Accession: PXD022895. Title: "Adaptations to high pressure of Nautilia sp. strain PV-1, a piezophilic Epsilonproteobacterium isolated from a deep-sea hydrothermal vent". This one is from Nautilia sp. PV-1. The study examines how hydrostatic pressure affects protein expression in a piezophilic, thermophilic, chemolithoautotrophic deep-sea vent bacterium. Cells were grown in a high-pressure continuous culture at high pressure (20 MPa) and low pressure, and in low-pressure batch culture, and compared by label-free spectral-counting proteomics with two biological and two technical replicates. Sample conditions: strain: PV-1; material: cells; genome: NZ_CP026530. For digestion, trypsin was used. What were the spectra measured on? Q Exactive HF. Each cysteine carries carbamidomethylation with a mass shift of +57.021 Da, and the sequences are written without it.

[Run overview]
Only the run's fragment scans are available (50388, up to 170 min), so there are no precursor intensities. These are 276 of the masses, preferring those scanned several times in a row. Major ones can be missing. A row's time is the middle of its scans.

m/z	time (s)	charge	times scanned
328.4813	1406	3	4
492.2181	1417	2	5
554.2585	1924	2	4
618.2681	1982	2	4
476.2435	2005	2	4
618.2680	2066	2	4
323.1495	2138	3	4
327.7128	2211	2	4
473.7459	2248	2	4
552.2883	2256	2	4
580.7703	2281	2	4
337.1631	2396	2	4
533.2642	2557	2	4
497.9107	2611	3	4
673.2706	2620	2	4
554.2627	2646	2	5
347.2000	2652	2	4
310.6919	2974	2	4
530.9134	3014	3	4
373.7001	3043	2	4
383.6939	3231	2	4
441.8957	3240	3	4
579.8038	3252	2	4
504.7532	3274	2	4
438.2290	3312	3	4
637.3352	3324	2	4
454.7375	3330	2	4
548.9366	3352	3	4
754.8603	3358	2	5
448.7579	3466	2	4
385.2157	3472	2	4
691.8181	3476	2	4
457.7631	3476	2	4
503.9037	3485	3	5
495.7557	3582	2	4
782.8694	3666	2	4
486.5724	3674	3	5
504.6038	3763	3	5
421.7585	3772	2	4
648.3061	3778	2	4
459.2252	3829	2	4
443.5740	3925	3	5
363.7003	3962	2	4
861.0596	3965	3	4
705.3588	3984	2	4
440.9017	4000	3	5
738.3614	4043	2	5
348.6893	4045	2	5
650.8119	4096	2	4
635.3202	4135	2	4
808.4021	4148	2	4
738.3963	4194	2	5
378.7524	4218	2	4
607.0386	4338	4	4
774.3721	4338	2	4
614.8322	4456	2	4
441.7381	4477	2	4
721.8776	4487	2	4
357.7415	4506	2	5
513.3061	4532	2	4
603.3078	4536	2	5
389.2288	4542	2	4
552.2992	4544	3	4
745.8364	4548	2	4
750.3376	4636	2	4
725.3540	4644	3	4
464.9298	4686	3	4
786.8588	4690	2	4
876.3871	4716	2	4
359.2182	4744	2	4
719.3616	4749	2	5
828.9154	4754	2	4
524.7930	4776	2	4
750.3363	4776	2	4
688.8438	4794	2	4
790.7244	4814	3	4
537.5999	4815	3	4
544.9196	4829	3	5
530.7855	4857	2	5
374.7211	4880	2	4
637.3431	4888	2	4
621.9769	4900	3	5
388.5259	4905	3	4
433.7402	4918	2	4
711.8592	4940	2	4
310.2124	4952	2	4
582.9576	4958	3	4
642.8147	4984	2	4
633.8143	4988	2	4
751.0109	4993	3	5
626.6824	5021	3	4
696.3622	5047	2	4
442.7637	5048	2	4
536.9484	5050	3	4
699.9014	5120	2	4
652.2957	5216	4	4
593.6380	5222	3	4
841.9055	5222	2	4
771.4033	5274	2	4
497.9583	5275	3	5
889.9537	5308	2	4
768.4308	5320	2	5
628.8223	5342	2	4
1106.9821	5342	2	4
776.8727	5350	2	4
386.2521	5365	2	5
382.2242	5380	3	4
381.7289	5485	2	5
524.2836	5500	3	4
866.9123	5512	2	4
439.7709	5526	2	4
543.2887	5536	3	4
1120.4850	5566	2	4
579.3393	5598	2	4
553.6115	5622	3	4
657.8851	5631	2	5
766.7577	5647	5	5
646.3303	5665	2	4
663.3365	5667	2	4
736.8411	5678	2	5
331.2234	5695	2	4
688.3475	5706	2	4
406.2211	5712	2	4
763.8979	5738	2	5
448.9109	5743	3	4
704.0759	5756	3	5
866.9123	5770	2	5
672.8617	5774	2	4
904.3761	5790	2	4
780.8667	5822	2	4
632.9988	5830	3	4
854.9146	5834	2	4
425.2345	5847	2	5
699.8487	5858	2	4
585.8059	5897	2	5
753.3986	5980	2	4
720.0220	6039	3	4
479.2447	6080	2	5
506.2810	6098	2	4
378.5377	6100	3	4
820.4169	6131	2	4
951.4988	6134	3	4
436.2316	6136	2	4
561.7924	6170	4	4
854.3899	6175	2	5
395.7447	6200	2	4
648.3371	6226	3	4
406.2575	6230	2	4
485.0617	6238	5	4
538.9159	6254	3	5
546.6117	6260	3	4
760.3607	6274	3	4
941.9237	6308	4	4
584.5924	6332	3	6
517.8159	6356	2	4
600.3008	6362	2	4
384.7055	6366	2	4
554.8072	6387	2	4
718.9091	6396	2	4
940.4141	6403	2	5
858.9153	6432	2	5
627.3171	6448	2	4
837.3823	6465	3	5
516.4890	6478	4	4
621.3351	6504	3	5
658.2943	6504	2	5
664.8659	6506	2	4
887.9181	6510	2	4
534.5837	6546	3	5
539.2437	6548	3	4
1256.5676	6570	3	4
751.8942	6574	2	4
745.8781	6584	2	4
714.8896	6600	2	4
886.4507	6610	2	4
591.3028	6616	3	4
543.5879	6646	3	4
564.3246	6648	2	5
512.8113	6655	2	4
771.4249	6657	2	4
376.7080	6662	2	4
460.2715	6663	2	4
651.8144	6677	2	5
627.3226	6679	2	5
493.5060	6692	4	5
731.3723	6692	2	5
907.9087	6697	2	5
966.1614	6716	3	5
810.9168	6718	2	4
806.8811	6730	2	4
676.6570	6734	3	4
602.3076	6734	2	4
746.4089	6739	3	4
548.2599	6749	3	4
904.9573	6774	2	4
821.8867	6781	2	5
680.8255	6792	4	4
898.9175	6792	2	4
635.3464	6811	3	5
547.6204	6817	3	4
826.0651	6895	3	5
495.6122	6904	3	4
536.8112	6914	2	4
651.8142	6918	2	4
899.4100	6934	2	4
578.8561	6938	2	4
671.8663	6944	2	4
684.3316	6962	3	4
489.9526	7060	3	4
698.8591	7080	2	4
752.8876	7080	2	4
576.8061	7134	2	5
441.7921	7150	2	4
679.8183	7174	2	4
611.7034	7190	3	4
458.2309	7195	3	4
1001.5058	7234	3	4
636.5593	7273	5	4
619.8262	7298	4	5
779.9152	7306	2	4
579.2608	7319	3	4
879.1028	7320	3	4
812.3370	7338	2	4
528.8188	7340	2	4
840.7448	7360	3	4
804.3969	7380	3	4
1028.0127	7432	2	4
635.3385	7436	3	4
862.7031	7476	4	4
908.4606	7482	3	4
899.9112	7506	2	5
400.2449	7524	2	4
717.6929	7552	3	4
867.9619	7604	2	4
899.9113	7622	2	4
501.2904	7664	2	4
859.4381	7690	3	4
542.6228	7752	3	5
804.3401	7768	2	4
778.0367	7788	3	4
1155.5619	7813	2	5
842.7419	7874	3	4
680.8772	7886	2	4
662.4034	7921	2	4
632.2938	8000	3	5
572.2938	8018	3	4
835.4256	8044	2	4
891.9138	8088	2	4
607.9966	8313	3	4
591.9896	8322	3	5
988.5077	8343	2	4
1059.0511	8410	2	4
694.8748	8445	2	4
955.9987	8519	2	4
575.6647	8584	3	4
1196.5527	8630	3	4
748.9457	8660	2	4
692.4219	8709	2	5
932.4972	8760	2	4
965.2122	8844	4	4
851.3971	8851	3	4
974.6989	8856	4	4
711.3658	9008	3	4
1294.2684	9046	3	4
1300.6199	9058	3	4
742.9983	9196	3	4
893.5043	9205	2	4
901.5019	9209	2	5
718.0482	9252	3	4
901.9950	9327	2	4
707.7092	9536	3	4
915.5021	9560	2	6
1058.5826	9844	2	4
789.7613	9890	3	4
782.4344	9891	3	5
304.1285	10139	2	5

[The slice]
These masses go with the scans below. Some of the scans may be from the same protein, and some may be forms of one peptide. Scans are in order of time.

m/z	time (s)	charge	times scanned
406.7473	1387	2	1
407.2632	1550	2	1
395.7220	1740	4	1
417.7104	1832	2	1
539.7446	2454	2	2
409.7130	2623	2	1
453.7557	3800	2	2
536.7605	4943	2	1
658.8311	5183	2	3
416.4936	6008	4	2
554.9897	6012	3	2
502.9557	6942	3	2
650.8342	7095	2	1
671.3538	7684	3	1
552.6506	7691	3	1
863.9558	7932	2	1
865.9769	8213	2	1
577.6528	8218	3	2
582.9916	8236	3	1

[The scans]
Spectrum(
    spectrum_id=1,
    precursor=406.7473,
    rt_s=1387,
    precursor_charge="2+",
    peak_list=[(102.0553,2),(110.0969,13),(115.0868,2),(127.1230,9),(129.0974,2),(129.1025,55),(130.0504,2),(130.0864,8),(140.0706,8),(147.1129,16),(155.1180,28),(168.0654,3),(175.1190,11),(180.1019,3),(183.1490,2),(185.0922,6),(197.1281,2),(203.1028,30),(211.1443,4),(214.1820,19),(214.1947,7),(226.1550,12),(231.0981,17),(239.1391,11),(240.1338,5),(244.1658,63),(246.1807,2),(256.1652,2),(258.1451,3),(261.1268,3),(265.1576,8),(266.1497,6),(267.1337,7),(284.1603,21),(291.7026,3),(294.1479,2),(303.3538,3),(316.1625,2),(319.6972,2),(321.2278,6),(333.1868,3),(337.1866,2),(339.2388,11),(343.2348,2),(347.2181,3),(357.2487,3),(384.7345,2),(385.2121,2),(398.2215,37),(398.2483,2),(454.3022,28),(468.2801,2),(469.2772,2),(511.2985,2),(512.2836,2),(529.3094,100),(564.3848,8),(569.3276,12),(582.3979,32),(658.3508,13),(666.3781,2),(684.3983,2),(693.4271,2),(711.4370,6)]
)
Explained peaks: 147.1129 y1, 244.1658 y2, 357.2487 y3, 454.3022 y4, 582.3979 y5, 291.7026 y5 2+, 711.4370 y6, 231.0981 b2, 569.3276 b5, 666.3781 b6, 129.1025 y1-H2O, 130.0864 y1-NH3, 226.1550 y2-H2O, 339.2388 y3-H2O, 693.4271 y6-H2O, 347.2181 y6-H2O 2+, 203.1028 a2, 468.2801 int EKPL, 102.0553 Imm-E
Assignment: TEKPLPK
Estimated probability: 99%
Other possibilities: n/a

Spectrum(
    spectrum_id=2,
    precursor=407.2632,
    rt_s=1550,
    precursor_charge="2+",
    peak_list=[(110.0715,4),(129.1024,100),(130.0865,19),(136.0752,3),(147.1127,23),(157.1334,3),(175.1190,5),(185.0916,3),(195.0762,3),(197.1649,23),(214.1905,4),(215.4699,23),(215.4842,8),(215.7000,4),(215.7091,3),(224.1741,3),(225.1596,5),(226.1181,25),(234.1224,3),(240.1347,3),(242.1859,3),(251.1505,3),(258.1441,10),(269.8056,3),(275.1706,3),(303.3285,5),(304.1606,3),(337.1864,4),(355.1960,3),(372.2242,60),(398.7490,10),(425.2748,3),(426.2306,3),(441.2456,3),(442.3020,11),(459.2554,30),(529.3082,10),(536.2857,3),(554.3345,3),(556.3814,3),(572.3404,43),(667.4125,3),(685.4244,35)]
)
Explained peaks: 147.1127 y1, 275.1706 y2, 372.2242 y3, 459.2554 y4, 572.3404 y5, 685.4244 y6, 242.1859 b2, 442.3020 b4, 667.4125 b6, 129.1024 y1-H2O, 130.0865 y1-NH3, 258.1441 y2-NH3, 355.1960 y3-NH3, 441.2456 y4-H2O, 554.3345 y5-H2O, 224.1741 b2-H2O, 225.1596 b2-NH3, 425.2748 b4-NH3, 214.1905 a2, 398.7490 precursor-NH3 2+, 185.0916 int SP, 226.1181 int PQ
Assignment: KIISPQK
Estimated probability: 99%
Other possibilities: n/a

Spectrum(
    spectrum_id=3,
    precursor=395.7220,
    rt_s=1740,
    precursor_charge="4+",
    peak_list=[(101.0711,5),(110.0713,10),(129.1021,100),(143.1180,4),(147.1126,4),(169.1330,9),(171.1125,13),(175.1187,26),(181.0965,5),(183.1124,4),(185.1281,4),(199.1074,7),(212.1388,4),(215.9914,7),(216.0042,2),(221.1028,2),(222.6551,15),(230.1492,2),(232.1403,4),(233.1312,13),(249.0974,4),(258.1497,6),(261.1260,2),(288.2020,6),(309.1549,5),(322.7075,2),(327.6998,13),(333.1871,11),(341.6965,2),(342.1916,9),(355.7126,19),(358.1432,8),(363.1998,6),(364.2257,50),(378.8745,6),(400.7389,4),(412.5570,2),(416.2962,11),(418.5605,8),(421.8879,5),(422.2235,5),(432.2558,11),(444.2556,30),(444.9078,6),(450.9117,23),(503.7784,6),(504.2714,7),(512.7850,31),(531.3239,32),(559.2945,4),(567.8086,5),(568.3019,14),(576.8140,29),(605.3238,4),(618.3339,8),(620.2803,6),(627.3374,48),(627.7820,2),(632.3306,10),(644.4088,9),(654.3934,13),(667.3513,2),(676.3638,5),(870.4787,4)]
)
Explained peaks: 175.1187 y1, 222.6551 y3 2+, 400.7389 y6 2+, 444.2556 y7 2+, 512.7850 y8 2+, 342.1916 y8 3+, 576.8140 y9 2+, 627.3374 y10 2+, 418.5605 y10 3+, 450.9117 y11 3+, 230.1492 b2, 870.4787 y7-NH3, 503.7784 y8-H2O 2+, 567.8086 y9-H2O 2+, 568.3019 y9-NH3 2+, 618.3339 y10-H2O 2+, 667.3513 y11-NH3 2+, 212.1388 b2-H2O, 101.0711 Imm-Q, 110.0713 Imm-H
Assignment: TKPTQHSVQELRR
Estimated probability: 98%
Other possibilities: n/a

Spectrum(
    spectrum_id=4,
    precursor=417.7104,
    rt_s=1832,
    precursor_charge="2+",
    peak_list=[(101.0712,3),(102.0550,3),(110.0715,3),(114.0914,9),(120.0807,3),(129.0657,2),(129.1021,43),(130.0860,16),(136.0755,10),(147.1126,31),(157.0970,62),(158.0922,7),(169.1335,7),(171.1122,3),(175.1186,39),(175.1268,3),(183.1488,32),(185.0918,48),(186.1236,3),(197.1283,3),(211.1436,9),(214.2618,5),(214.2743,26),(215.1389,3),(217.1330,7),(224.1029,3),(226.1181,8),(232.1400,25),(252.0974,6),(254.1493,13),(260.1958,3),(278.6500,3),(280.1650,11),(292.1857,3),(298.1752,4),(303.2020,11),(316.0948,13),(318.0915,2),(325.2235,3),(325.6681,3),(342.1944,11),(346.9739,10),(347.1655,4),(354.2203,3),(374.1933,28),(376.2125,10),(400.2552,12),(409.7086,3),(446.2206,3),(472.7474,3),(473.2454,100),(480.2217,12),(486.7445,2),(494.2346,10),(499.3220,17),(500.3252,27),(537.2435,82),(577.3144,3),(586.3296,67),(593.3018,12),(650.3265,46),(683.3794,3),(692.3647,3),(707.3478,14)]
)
Explained peaks: 175.1186 y1, 480.2217 y4, 537.2435 y5, 650.3265 y6, 325.6681 y6 2+, 374.1933 y7 2+, 185.0918 b2, 298.1752 b3, 158.0922 y1-NH3, 473.2454 y5-CH4SO, 586.3296 y6-CH4SO, 683.3794 y7-CH4SO, 342.1944 y7-CH4SO 2+, 280.1650 b3-H2O, 157.0970 a2
Assignment: SPLGGTM[Oxidation]R
Estimated probability: 98%
Other possibilities: n/a

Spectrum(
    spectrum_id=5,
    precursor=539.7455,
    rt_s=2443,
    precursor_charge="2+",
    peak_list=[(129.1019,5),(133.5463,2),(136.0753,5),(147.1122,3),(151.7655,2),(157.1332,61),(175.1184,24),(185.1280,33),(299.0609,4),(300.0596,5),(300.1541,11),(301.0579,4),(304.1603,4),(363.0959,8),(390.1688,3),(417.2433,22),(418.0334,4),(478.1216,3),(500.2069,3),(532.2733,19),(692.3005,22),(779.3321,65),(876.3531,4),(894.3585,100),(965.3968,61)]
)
Explained peaks: 175.1184 y1, 304.1603 y2, 417.2433 y3, 532.2733 y4, 692.3005 y5, 779.3321 y6, 390.1688 y6 2+, 894.3585 y7, 965.3968 y8, 185.1280 b2, 300.1541 b3, 876.3531 y7-H2O, 157.1332 a2, 363.0959 int DSC, 478.1216 int DSCD
Assignment: LADSCDIER
Estimated probability: 99%
Other possibilities: n/a

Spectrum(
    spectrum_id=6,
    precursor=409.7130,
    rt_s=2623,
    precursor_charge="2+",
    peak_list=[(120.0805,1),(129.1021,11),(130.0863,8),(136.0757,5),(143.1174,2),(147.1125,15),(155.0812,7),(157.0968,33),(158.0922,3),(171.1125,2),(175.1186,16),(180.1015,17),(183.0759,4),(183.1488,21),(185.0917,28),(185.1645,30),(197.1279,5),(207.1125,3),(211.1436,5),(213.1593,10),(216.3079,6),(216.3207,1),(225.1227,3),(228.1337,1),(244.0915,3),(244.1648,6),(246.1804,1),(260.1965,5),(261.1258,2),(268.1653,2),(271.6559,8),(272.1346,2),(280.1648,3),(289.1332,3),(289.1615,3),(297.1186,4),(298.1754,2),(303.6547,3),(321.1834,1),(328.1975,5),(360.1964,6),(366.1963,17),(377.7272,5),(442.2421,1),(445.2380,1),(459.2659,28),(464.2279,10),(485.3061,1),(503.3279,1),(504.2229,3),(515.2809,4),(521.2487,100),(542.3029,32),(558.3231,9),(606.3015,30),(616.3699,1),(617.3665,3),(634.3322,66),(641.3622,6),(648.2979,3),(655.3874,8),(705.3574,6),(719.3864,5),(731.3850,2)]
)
Relative to scan 4, the neutral mass is about 15.99 Da lighter. The peaks in common include that scan's b2, b3 and y1. Shifted by that mass, divided by the ion's charge: that scan's y4 to 464.2279, y5 to 521.2487, y6 to 634.3322, y7 2+ to 366.1963.
Explained peaks: 175.1186 y1, 464.2279 y4, 521.2487 y5, 261.1258 y5 2+, 634.3322 y6, 731.3850 y7, 366.1963 y7 2+, 185.0917 b2, 298.1754 b3, 158.0922 y1-NH3, 289.1332 y2-NH3, 504.2229 y5-NH3, 280.1648 b3-H2O, 157.0968 a2, 143.1174 int LG-CO, 171.1125 int LG, 183.1488 int PL-CO, 211.1436 int PL, 228.1337 int LGG, 268.1653 int PLG
Assignment: SPLGGTMR
Estimated probability: 99%
Other possibilities: n/a

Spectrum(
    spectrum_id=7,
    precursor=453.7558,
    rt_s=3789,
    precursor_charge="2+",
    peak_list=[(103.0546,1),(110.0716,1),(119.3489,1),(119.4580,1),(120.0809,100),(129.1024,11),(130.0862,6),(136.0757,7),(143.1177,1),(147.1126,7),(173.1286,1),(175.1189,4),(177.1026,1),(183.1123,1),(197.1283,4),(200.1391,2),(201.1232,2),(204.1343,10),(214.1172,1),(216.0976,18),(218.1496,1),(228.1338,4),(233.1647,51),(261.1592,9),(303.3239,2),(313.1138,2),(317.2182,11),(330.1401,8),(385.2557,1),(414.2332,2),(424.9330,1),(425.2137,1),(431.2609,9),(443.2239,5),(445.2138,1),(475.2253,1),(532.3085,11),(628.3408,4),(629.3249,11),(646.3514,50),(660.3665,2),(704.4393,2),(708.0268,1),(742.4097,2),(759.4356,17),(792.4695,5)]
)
Explained peaks: 147.1126 y1, 204.1343 y2, 317.2182 y3, 431.2609 y4, 532.3085 y5, 646.3514 y6, 759.4356 y7, 261.1592 b2, 129.1024 y1-H2O, 130.0862 y1-NH3, 414.2332 y4-NH3, 628.3408 y6-H2O, 629.3249 y6-NH3, 742.4097 y7-NH3, 233.1647 a2, 200.1391 int LN-CO, 216.0976 int NT, 228.1338 int LN, 330.1401 int NTN, 443.2239 int LNTN, 120.0809 Imm-F
Assignment: FLNTNLGK
Estimated probability: 99%
Other possibilities: n/a

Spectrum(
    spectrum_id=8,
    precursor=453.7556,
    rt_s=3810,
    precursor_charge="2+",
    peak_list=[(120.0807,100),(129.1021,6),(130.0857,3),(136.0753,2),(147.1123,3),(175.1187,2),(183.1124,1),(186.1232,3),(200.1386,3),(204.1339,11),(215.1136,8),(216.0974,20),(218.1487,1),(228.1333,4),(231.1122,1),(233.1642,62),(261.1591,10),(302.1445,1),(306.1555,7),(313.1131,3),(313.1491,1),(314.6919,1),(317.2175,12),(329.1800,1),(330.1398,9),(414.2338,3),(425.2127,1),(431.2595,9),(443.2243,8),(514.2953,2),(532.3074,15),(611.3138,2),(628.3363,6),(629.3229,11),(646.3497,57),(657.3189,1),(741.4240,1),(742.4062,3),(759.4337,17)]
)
The same precursor as scan 7 and at about the same time. Recurring here: that scan's b2, y1, y2, y3, y4, y5, y6 and y7.
Explained peaks: 147.1123 y1, 204.1339 y2, 317.2175 y3, 431.2595 y4, 532.3074 y5, 646.3497 y6, 759.4337 y7, 261.1591 b2, 129.1021 y1-H2O, 130.0857 y1-NH3, 186.1232 y2-H2O, 414.2338 y4-NH3, 514.2953 y5-H2O, 628.3363 y6-H2O, 629.3229 y6-NH3, 741.4240 y7-H2O, 742.4062 y7-NH3, 233.1642 a2, 200.1386 int LN-CO, 216.0974 int NT, 228.1333 int LN, 329.1800 int LNT, 330.1398 int NTN, 443.2243 int LNTN, 120.0807 Imm-F
Assignment: FLNTNLGK
Estimated probability: 99%
Other possibilities: n/a

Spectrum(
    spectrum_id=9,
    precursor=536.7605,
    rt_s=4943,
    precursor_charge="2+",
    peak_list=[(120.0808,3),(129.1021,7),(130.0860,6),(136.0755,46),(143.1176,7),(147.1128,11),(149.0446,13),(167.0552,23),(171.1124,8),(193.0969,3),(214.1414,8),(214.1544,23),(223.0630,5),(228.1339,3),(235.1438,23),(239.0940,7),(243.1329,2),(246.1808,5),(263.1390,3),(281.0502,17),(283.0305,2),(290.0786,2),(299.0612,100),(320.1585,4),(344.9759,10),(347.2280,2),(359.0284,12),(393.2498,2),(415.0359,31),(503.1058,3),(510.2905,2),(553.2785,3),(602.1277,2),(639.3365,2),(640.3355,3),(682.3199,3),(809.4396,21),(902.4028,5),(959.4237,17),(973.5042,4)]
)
Explained peaks: 147.1128 y1, 246.1808 y2, 393.2498 y3, 553.2785 y4, 682.3199 y5, 902.4028 y7, 959.4237 y8, 171.1124 b2, 228.1339 b3, 129.1021 y1-H2O, 130.0860 y1-NH3, 143.1176 a2, 120.0808 Imm-F, 136.0755 Imm-Y
Assignment: LGGYECFVK
Estimated probability: 99%
Other possibilities: n/a
Another precursor seems to contribute: VYGIEYTVK, charge 2, m/z 536.29; its peaks: 263.1390 b2, 320.1585 b3, 347.2280 y3, 510.2905 y4, 639.3365 y5, 809.4396 y7

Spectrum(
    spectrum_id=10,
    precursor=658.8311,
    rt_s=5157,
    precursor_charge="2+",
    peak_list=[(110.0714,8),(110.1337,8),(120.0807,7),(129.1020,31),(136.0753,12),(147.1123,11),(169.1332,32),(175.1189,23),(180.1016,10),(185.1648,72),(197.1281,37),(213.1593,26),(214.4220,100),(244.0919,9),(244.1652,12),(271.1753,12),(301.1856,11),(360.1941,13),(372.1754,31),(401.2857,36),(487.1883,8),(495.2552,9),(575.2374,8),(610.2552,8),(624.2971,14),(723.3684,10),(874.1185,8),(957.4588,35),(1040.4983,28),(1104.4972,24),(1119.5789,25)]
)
Explained peaks: 147.1123 y1, 495.2552 y4, 624.2971 y5, 723.3684 y6, 957.4588 y8, 1104.4972 y9, 213.1593 b2, 360.1941 b3, 129.1020 y1-H2O, 1040.4983 y9-CH4SO, 185.1648 a2, 120.0807 Imm-F, 136.0753 Imm-Y
Assignment: VIM[Oxidation]SFVENAYK
Estimated probability: 99%
Other possibilities: n/a

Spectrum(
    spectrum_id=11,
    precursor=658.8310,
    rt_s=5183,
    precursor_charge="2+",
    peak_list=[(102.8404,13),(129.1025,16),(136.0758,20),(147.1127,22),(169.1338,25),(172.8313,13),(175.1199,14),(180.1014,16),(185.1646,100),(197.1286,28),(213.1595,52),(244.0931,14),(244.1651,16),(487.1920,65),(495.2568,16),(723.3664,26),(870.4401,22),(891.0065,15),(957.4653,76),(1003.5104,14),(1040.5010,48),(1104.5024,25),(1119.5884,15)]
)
The same precursor as scan 10 and at about the same time. Shared peaks include that scan's b2, y1, y4, y6, y8 and y9.
Explained peaks: 147.1127 y1, 495.2568 y4, 723.3664 y6, 870.4401 y7, 957.4653 y8, 1104.5024 y9, 213.1595 b2, 129.1025 y1-H2O, 1040.5010 y9-CH4SO, 185.1646 a2, 244.0931 int EN, 136.0758 Imm-Y
Assignment: VIM[Oxidation]SFVENAYK
Estimated probability: 99%
Other possibilities: n/a

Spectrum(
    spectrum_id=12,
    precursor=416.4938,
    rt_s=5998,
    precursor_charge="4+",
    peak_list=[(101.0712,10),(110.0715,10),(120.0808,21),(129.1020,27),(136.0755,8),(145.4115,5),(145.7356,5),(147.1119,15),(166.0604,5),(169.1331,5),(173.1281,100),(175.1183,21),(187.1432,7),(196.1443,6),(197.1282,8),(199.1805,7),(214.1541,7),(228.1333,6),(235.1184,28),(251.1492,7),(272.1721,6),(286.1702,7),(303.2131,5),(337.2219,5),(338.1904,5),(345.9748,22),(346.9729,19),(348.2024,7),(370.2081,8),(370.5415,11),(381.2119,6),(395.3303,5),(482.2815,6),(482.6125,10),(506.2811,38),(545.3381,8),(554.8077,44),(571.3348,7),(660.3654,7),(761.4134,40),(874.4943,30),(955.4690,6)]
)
Explained peaks: 175.1183 y1, 303.2131 y2, 545.3381 y4, 660.3654 y5, 761.4134 y6, 381.2119 y6 2+, 874.4943 y7, 506.2811 y8 2+, 554.8077 y9 2+, 370.2081 y9 3+, 173.1281 a2, 228.1333 int VQ, 235.1184 int PH, 251.1492 int HI, 348.2024 int IPH, 101.0712 Imm-Q, 110.0715 Imm-H, 370.5415 y9 3+ iso1
Assignment: TVQIIPHITDEIKR
Estimated probability: 99%
Other possibilities: n/a

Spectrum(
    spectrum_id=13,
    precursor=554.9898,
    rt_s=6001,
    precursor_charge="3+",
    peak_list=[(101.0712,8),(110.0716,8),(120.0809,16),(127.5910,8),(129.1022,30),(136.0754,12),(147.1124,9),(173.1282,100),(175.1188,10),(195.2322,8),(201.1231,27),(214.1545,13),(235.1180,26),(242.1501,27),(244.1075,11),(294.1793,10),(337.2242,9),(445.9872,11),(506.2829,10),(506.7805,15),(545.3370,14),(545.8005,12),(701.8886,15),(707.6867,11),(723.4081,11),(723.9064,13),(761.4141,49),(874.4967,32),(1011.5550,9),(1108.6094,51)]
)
The same neutral mass as scan 12, at another charge and at about the same time. The peaks in common include scan 12's y1, y4, y6, y7 and y8 2+.
Explained peaks: 175.1188 y1, 545.3370 y4, 761.4141 y6, 874.4967 y7, 1011.5550 y8, 506.2829 y8 2+, 1108.6094 y9, 201.1231 b2, 545.8005 y9-H2O 2+, 723.4081 y12-NH3 2+, 173.1282 a2, 214.1545 int QI-CO, 235.1180 int PH, 242.1501 int QI, 101.0712 Imm-Q, 110.0716 Imm-H, 723.9064 y12-NH3 2+ iso1
Assignment: TVQIIPHITDEIKR
Estimated probability: 99%
Other possibilities: n/a

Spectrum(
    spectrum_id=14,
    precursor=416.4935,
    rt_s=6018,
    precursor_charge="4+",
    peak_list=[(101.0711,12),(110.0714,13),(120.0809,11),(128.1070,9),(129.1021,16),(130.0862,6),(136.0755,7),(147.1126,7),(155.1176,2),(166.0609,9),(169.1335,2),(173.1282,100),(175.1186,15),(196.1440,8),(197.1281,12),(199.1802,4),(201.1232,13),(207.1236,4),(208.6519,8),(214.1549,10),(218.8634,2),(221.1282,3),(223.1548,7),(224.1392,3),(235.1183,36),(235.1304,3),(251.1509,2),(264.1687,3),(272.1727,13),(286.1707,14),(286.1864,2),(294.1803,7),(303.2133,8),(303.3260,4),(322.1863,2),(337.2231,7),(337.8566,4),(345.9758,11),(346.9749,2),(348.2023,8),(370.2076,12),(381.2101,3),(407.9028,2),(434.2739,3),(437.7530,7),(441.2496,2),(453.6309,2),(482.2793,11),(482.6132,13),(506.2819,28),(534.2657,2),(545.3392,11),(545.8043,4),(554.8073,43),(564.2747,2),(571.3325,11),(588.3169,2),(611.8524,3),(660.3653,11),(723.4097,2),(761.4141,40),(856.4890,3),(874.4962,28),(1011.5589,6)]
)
The same precursor as scan 12 and at about the same time. Shared peaks include scan 12's y4, y5, y6, y6 2+, y7, y8 2+, y9 2+ and y9 3+.
Explained peaks: 175.1186 y1, 303.2133 y2, 208.6519 y3 2+, 545.3392 y4, 660.3653 y5, 761.4141 y6, 381.2101 y6 2+, 874.4962 y7, 437.7530 y7 2+, 1011.5589 y8, 506.2819 y8 2+, 337.8566 y8 3+, 554.8073 y9 2+, 370.2076 y9 3+, 407.9028 y10 3+, 201.1232 b2, 286.1864 y2-NH3, 264.1687 y4-H2O 2+, 856.4890 y7-H2O, 545.8043 y9-H2O 2+, 723.4097 y12-NH3 2+, 173.1282 a2, 207.1236 int PH-CO, 223.1548 int HI-CO, 235.1183 int PH, 251.1509 int HI, 348.2023 int IPH, 564.2747 int PHITD, 101.0711 Imm-Q, 110.0714 Imm-H
Assignment: TVQIIPHITDEIKR
Estimated probability: 99%
Other possibilities: n/a

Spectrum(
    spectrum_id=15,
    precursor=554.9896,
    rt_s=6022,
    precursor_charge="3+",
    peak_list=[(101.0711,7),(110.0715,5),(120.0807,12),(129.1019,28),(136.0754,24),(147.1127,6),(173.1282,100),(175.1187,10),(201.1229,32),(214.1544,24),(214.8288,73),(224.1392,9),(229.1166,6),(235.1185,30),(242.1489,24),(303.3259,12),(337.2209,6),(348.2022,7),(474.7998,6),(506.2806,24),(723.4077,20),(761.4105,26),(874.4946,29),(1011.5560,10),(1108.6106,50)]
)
Same precursor as scan 13 and at about the same time. Shared peaks include that scan's b2, y1, y6, y7, y8, y8 2+ and y9.
Explained peaks: 175.1187 y1, 761.4105 y6, 874.4946 y7, 1011.5560 y8, 506.2806 y8 2+, 1108.6106 y9, 201.1229 b2, 723.4077 y12-NH3 2+, 173.1282 a2, 214.1544 int QI-CO, 235.1185 int PH, 242.1489 int QI, 348.2022 int IPH, 101.0711 Imm-Q, 110.0715 Imm-H
Assignment: TVQIIPHITDEIKR
Estimated probability: 90%
Other possibilities: n/a

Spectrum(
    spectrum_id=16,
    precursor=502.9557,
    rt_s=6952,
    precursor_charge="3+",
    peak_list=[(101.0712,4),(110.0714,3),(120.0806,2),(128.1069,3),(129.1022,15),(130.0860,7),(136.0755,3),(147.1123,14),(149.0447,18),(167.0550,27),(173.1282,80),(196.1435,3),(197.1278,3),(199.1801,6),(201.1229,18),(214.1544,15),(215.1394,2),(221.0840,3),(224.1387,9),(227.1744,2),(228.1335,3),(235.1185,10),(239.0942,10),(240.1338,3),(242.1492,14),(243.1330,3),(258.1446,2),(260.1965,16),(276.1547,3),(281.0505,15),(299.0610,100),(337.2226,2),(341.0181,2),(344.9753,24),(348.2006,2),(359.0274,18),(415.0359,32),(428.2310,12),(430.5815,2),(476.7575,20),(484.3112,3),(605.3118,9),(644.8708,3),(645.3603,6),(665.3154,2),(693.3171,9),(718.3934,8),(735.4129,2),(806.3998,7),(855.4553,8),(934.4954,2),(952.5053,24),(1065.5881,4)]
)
Compared with scan 14, the neutral mass is about 156.10 Da lighter. Recurring here: that scan's b2. Shifted by that mass, divided by the ion's charge: that scan's y2 to 147.1123 (y1 here), y6 to 605.3118 (y5 here), y7 to 718.3934 (y6 here), y8 to 855.4553 (y7 here), y8 2+ to 428.2310 (y7 2+ here).
Explained peaks: 147.1123 y1, 260.1965 y2, 605.3118 y5, 718.3934 y6, 855.4553 y7, 428.2310 y7 2+, 952.5053 y8, 476.7575 y8 2+, 1065.5881 y9, 201.1229 b2, 129.1022 y1-H2O, 130.0860 y1-NH3, 934.4954 y8-H2O, 644.8708 y11-H2O 2+, 645.3603 y11-NH3 2+, 173.1282 a2, 348.2006 int IPH, 693.3171 int PHITDE, 101.0712 Imm-Q, 110.0714 Imm-H
Assignment: TVQIIPHITDEIK
Estimated probability: 99%
Other possibilities: n/a

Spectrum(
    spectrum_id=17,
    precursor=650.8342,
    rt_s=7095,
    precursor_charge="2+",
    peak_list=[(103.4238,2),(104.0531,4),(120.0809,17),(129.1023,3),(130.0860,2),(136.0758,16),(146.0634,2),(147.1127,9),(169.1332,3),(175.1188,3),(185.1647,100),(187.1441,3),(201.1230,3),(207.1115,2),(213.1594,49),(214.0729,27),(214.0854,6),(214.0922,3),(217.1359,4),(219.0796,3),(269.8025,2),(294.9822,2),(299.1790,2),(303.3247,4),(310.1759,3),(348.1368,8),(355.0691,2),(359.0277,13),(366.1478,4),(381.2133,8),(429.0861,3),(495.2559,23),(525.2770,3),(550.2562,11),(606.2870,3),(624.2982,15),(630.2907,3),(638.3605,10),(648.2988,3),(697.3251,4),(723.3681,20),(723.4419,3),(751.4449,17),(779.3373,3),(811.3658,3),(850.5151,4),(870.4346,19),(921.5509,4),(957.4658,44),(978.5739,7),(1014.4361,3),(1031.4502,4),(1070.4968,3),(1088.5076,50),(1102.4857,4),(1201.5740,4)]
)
Against scan 11, this peptide measures about 15.99 Da lighter. The peaks in common include that scan's b2, y1, y4, y6, y7 and y8. Moved by the same mass: scan 11's y9 to 1088.5076.
Explained peaks: 147.1127 y1, 310.1759 y2, 381.2133 y3, 495.2559 y4, 624.2982 y5, 723.3681 y6, 870.4346 y7, 957.4658 y8, 1088.5076 y9, 213.1594 b2, 129.1023 y1-H2O, 130.0860 y1-NH3, 606.2870 y5-H2O, 1070.4968 y9-H2O, 185.1647 a2, 219.0796 int MS, 348.1368 int MSF-H2O, 366.1478 int MSF, 104.0531 Imm-M, 120.0809 Imm-F, 136.0758 Imm-Y
Assignment: VIMSFVENAYK
Estimated probability: 99%
Other possibilities: n/a
Another precursor seems to contribute: VRPGDIIVAGYNFGSGSSR, charge 3, m/z 651.34; its peaks: 175.1188 y1, 525.2770 b5, 550.2562 y6, 638.3605 b6, 697.3251 y7, 751.4449 b7, 811.3658 y8, 850.5151 b8, 921.5509 b9, 978.5739 b10, 1031.4502 y10, 1102.4857 y11

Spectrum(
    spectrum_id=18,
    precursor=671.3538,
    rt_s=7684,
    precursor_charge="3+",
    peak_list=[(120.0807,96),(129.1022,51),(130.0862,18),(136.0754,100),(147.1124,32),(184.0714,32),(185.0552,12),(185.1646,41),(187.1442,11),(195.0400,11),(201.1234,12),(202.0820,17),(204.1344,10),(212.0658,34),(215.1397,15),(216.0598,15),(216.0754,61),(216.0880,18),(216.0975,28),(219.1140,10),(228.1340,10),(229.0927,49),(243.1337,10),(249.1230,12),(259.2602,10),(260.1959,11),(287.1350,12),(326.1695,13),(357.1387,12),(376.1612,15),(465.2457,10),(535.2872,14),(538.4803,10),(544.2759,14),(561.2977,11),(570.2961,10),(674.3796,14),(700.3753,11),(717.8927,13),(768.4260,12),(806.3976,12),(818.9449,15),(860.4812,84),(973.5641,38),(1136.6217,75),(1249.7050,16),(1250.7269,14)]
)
Explained peaks: 561.2977 y4, 674.3796 y5, 860.4812 y7, 973.5641 y8, 1136.6217 y9, 1249.7050 y10, 717.8927 y12 2+, 768.4260 y13 2+, 818.9449 y14 2+, 229.0927 b2, 376.1612 b3, 287.1350 y2-NH3, 544.2759 y4-NH3, 212.0658 b2-NH3, 201.1234 int LS, 215.1397 int IE-CO, 243.1337 int IE, 249.1230 int FT, 120.0807 Imm-F, 136.0754 Imm-Y
Assignment: NNFTTGQIYLSVIEKER
Estimated probability: 99%
Other possibilities: n/a

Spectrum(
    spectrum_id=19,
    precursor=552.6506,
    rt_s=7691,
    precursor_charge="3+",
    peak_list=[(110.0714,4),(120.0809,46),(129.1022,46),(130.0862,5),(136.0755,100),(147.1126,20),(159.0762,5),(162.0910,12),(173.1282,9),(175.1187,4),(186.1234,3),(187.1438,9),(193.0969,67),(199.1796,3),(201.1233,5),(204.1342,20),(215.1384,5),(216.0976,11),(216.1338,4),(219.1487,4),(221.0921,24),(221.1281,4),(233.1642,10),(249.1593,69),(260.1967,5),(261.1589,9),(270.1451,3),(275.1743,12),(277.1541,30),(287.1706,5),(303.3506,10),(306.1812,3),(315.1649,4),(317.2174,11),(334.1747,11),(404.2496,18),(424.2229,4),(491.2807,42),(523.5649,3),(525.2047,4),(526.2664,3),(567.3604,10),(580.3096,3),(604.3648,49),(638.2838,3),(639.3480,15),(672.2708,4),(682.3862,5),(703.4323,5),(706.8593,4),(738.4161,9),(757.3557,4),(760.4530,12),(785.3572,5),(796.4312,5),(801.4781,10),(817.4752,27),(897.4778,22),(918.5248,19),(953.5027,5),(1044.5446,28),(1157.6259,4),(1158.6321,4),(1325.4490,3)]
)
Explained peaks: 147.1126 y1, 204.1342 y2, 317.2174 y3, 404.2496 y4, 491.2807 y5, 604.3648 y6, 703.4323 y7, 760.4530 y8, 817.4752 y9, 918.5248 y10, 216.1338 b2, 639.3480 b5, 738.4161 b6, 953.5027 b9, 129.1022 y1-H2O, 130.0862 y1-NH3, 186.1234 y2-H2O, 159.0762 int TG, 173.1282 int VT-CO, 201.1233 int VT, 216.0976 int TGG, 233.1642 int IF-CO, 249.1593 int YI-CO, 261.1589 int IF, 277.1541 int YI, 315.1649 int VTGG, 424.2229 int YIF, 120.0809 Imm-F, 136.0755 Imm-Y
Assignment: SKYIFVTGGVLSSLGK
Estimated probability: 99%
Other possibilities: n/a

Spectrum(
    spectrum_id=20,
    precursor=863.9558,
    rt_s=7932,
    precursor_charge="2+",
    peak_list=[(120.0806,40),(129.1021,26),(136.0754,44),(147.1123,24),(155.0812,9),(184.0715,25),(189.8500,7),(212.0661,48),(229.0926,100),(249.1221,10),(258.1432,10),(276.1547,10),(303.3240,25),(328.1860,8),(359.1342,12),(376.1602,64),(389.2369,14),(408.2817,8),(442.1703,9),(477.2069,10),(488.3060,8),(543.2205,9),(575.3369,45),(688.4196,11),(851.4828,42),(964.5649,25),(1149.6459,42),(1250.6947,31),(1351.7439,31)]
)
Relative to scan 18, this peptide measures about 285.14 Da lighter. The peaks in common include scan 18's b2 and b3. Moved by the same mass: that scan's y4 to 276.1547 (y2 here), y5 to 389.2369 (y3 here), y7 to 575.3369 (y5 here), y8 to 688.4196 (y6 here), y9 to 851.4828 (y7 here).
Explained peaks: 147.1123 y1, 276.1547 y2, 389.2369 y3, 488.3060 y4, 575.3369 y5, 688.4196 y6, 851.4828 y7, 964.5649 y8, 1149.6459 y10, 1250.6947 y11, 1351.7439 y12, 229.0926 b2, 376.1602 b3, 477.2069 b4, 129.1021 y1-H2O, 258.1432 y2-H2O, 212.0661 b2-NH3, 359.1342 b3-NH3, 249.1221 int FT, 120.0806 Imm-F, 136.0754 Imm-Y
Assignment: NNFTTGQIYLSVIEK
Estimated probability: 99%
Other possibilities: n/a

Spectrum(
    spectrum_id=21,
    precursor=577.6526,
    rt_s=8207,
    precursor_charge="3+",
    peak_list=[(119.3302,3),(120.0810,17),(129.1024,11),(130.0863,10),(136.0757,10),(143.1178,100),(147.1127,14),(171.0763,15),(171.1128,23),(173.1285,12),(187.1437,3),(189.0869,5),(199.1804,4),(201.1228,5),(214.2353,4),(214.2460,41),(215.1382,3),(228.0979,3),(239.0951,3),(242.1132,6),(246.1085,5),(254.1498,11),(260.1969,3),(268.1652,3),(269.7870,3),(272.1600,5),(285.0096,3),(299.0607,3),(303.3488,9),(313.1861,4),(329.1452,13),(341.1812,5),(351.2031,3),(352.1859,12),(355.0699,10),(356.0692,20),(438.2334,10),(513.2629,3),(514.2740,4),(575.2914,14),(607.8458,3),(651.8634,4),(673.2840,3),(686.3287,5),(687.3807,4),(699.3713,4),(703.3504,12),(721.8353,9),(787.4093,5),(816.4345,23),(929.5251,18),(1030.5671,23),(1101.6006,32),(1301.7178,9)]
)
Explained peaks: 147.1127 y1, 351.2031 y3, 438.2334 y4, 575.2914 y5, 703.3504 y6, 816.4345 y7, 929.5251 y8, 1030.5671 y9, 1101.6006 y10, 607.8458 y11 2+, 1301.7178 y12, 171.1128 b2, 272.1600 b3, 129.1024 y1-H2O, 130.0863 y1-NH3, 686.3287 y6-NH3, 254.1498 b3-H2O, 341.1812 b4-H2O, 143.1178 a2, 171.0763 int TS-H2O, 173.1285 int SI-CO, 187.1437 int IT-CO, 189.0869 int TS, 201.1228 int SI, 215.1382 int IT, 228.0979 int SAS-H2O, 246.1085 int SAS, 120.0810 Imm-F
Assignment: GITSASIATLLQHSGFK
Estimated probability: 99%
Other possibilities: n/a

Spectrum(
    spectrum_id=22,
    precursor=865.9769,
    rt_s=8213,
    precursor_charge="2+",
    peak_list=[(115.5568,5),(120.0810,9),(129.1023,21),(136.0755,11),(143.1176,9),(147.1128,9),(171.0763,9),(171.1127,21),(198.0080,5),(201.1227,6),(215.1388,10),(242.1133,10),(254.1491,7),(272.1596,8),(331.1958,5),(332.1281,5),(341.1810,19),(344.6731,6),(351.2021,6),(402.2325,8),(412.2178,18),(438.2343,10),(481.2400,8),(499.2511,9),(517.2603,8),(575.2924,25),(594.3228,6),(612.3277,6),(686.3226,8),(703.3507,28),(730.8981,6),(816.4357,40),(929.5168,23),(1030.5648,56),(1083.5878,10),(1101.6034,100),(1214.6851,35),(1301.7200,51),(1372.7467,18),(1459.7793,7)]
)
Same neutral mass as scan 21, at another charge and at about the same time. The peaks in common include that scan's y4, y5, y6, y7, y8, y9, y10 and y12.
Explained peaks: 147.1128 y1, 351.2021 y3, 438.2343 y4, 575.2924 y5, 703.3507 y6, 816.4357 y7, 929.5168 y8, 1030.5648 y9, 1101.6034 y10, 1214.6851 y11, 1301.7200 y12, 1372.7467 y13, 1459.7793 y14, 171.1127 b2, 272.1596 b3, 517.2603 b6, 129.1023 y1-H2O, 686.3226 y6-NH3, 1083.5878 y10-H2O, 254.1491 b3-H2O, 341.1810 b4-H2O, 412.2178 b5-H2O, 499.2511 b6-H2O, 612.3277 b7-H2O, 143.1176 a2, 201.1227 int SI, 215.1388 int IT, 120.0810 Imm-F
Assignment: GITSASIATLLQHSGFK
Estimated probability: 99%
Other possibilities: n/a

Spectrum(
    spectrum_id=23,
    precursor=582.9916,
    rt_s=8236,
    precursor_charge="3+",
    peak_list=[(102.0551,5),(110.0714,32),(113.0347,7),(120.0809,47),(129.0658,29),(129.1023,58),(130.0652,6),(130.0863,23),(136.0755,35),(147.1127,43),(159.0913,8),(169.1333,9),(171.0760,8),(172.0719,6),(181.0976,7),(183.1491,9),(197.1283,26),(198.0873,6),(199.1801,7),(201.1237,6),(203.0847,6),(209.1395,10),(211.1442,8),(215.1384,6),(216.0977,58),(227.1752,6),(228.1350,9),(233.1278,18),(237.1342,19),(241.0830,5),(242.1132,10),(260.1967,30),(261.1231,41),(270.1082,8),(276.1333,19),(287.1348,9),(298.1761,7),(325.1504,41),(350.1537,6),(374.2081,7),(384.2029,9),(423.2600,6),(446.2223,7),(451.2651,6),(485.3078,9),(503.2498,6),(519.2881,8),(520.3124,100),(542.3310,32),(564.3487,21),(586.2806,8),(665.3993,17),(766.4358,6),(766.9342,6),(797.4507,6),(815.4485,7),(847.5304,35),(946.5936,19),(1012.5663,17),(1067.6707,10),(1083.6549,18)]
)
Explained peaks: 147.1127 y1, 260.1967 y2, 423.2600 y3, 520.3124 y4, 847.5304 y7, 946.5936 y8, 1083.6549 y9, 542.3310 y9 2+, 665.3993 y11 2+, 766.4358 y13 2+, 216.0977 b2, 287.1348 b3, 129.1023 y1-H2O, 130.0863 y1-NH3, 198.0873 b2-H2O, 270.1082 b3-NH3, 183.1491 int IP-CO, 197.1283 int TL-H2O, 199.1801 int LI-CO, 201.1237 int VT, 203.0847 int AM, 209.1395 int VH-CO, 211.1442 int IP, 215.1384 int TL, 227.1752 int LI, 233.1278 int PY-CO, 237.1342 int VH, 261.1231 int PY, 350.1537 int AMF, 374.2081 int IPY, 384.2029 int FVH, 451.2651 int HVTL, 110.0714 Imm-H, 120.0809 Imm-F, 136.0755 Imm-Y, 766.9342 y13 2+ iso1
Assignment: TNAMFVHVTLIPYIK
Estimated probability: 99%
Other possibilities: n/a

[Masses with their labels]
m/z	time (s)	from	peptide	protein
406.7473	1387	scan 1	TEKPLPK	pyrG
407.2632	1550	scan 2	KIISPQK	pyrG
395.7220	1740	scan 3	TKPTQHSVQELRR	pyrG
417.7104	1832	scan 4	SPLGGTM[Oxidation]R	pyrG
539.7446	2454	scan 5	LADSCDIER	pyrG
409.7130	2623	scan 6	SPLGGTMR	pyrG
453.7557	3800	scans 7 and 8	FLNTNLGK	pyrG
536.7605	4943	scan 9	LGGYECFVK	pyrG
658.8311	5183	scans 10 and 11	VIM[Oxidation]SFVENAYK	pyrG
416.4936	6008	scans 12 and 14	TVQIIPHITDEIKR	pyrG
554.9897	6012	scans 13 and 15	TVQIIPHITDEIKR	pyrG
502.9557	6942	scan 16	TVQIIPHITDEIK	pyrG
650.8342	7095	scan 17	VIMSFVENAYK	pyrG
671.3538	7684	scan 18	NNFTTGQIYLSVIEKER	pyrG
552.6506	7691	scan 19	SKYIFVTGGVLSSLGK	pyrG
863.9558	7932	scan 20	NNFTTGQIYLSVIEK	pyrG
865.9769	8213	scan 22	GITSASIATLLQHSGFK	pyrG
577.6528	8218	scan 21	GITSASIATLLQHSGFK	pyrG
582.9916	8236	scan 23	TNAMFVHVTLIPYIK	pyrG

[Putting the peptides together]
- Scans 1, 2, 3, 4, 5, 6, 7, 8, 9, 10, 11, 12, 13, 14, 15, 16, 17, 18, 19, 20, 21, 22 and 23: 15 peptides of CTP synthase (pyrG, B9L7R9, Nautilia profundicola). These scans cover residues 2-34, 78-85, 87-103, 111-124, 166-180, 187-199, 211-217, 223-231, 281-287, 436-452 and 530-540 of its 545 residues.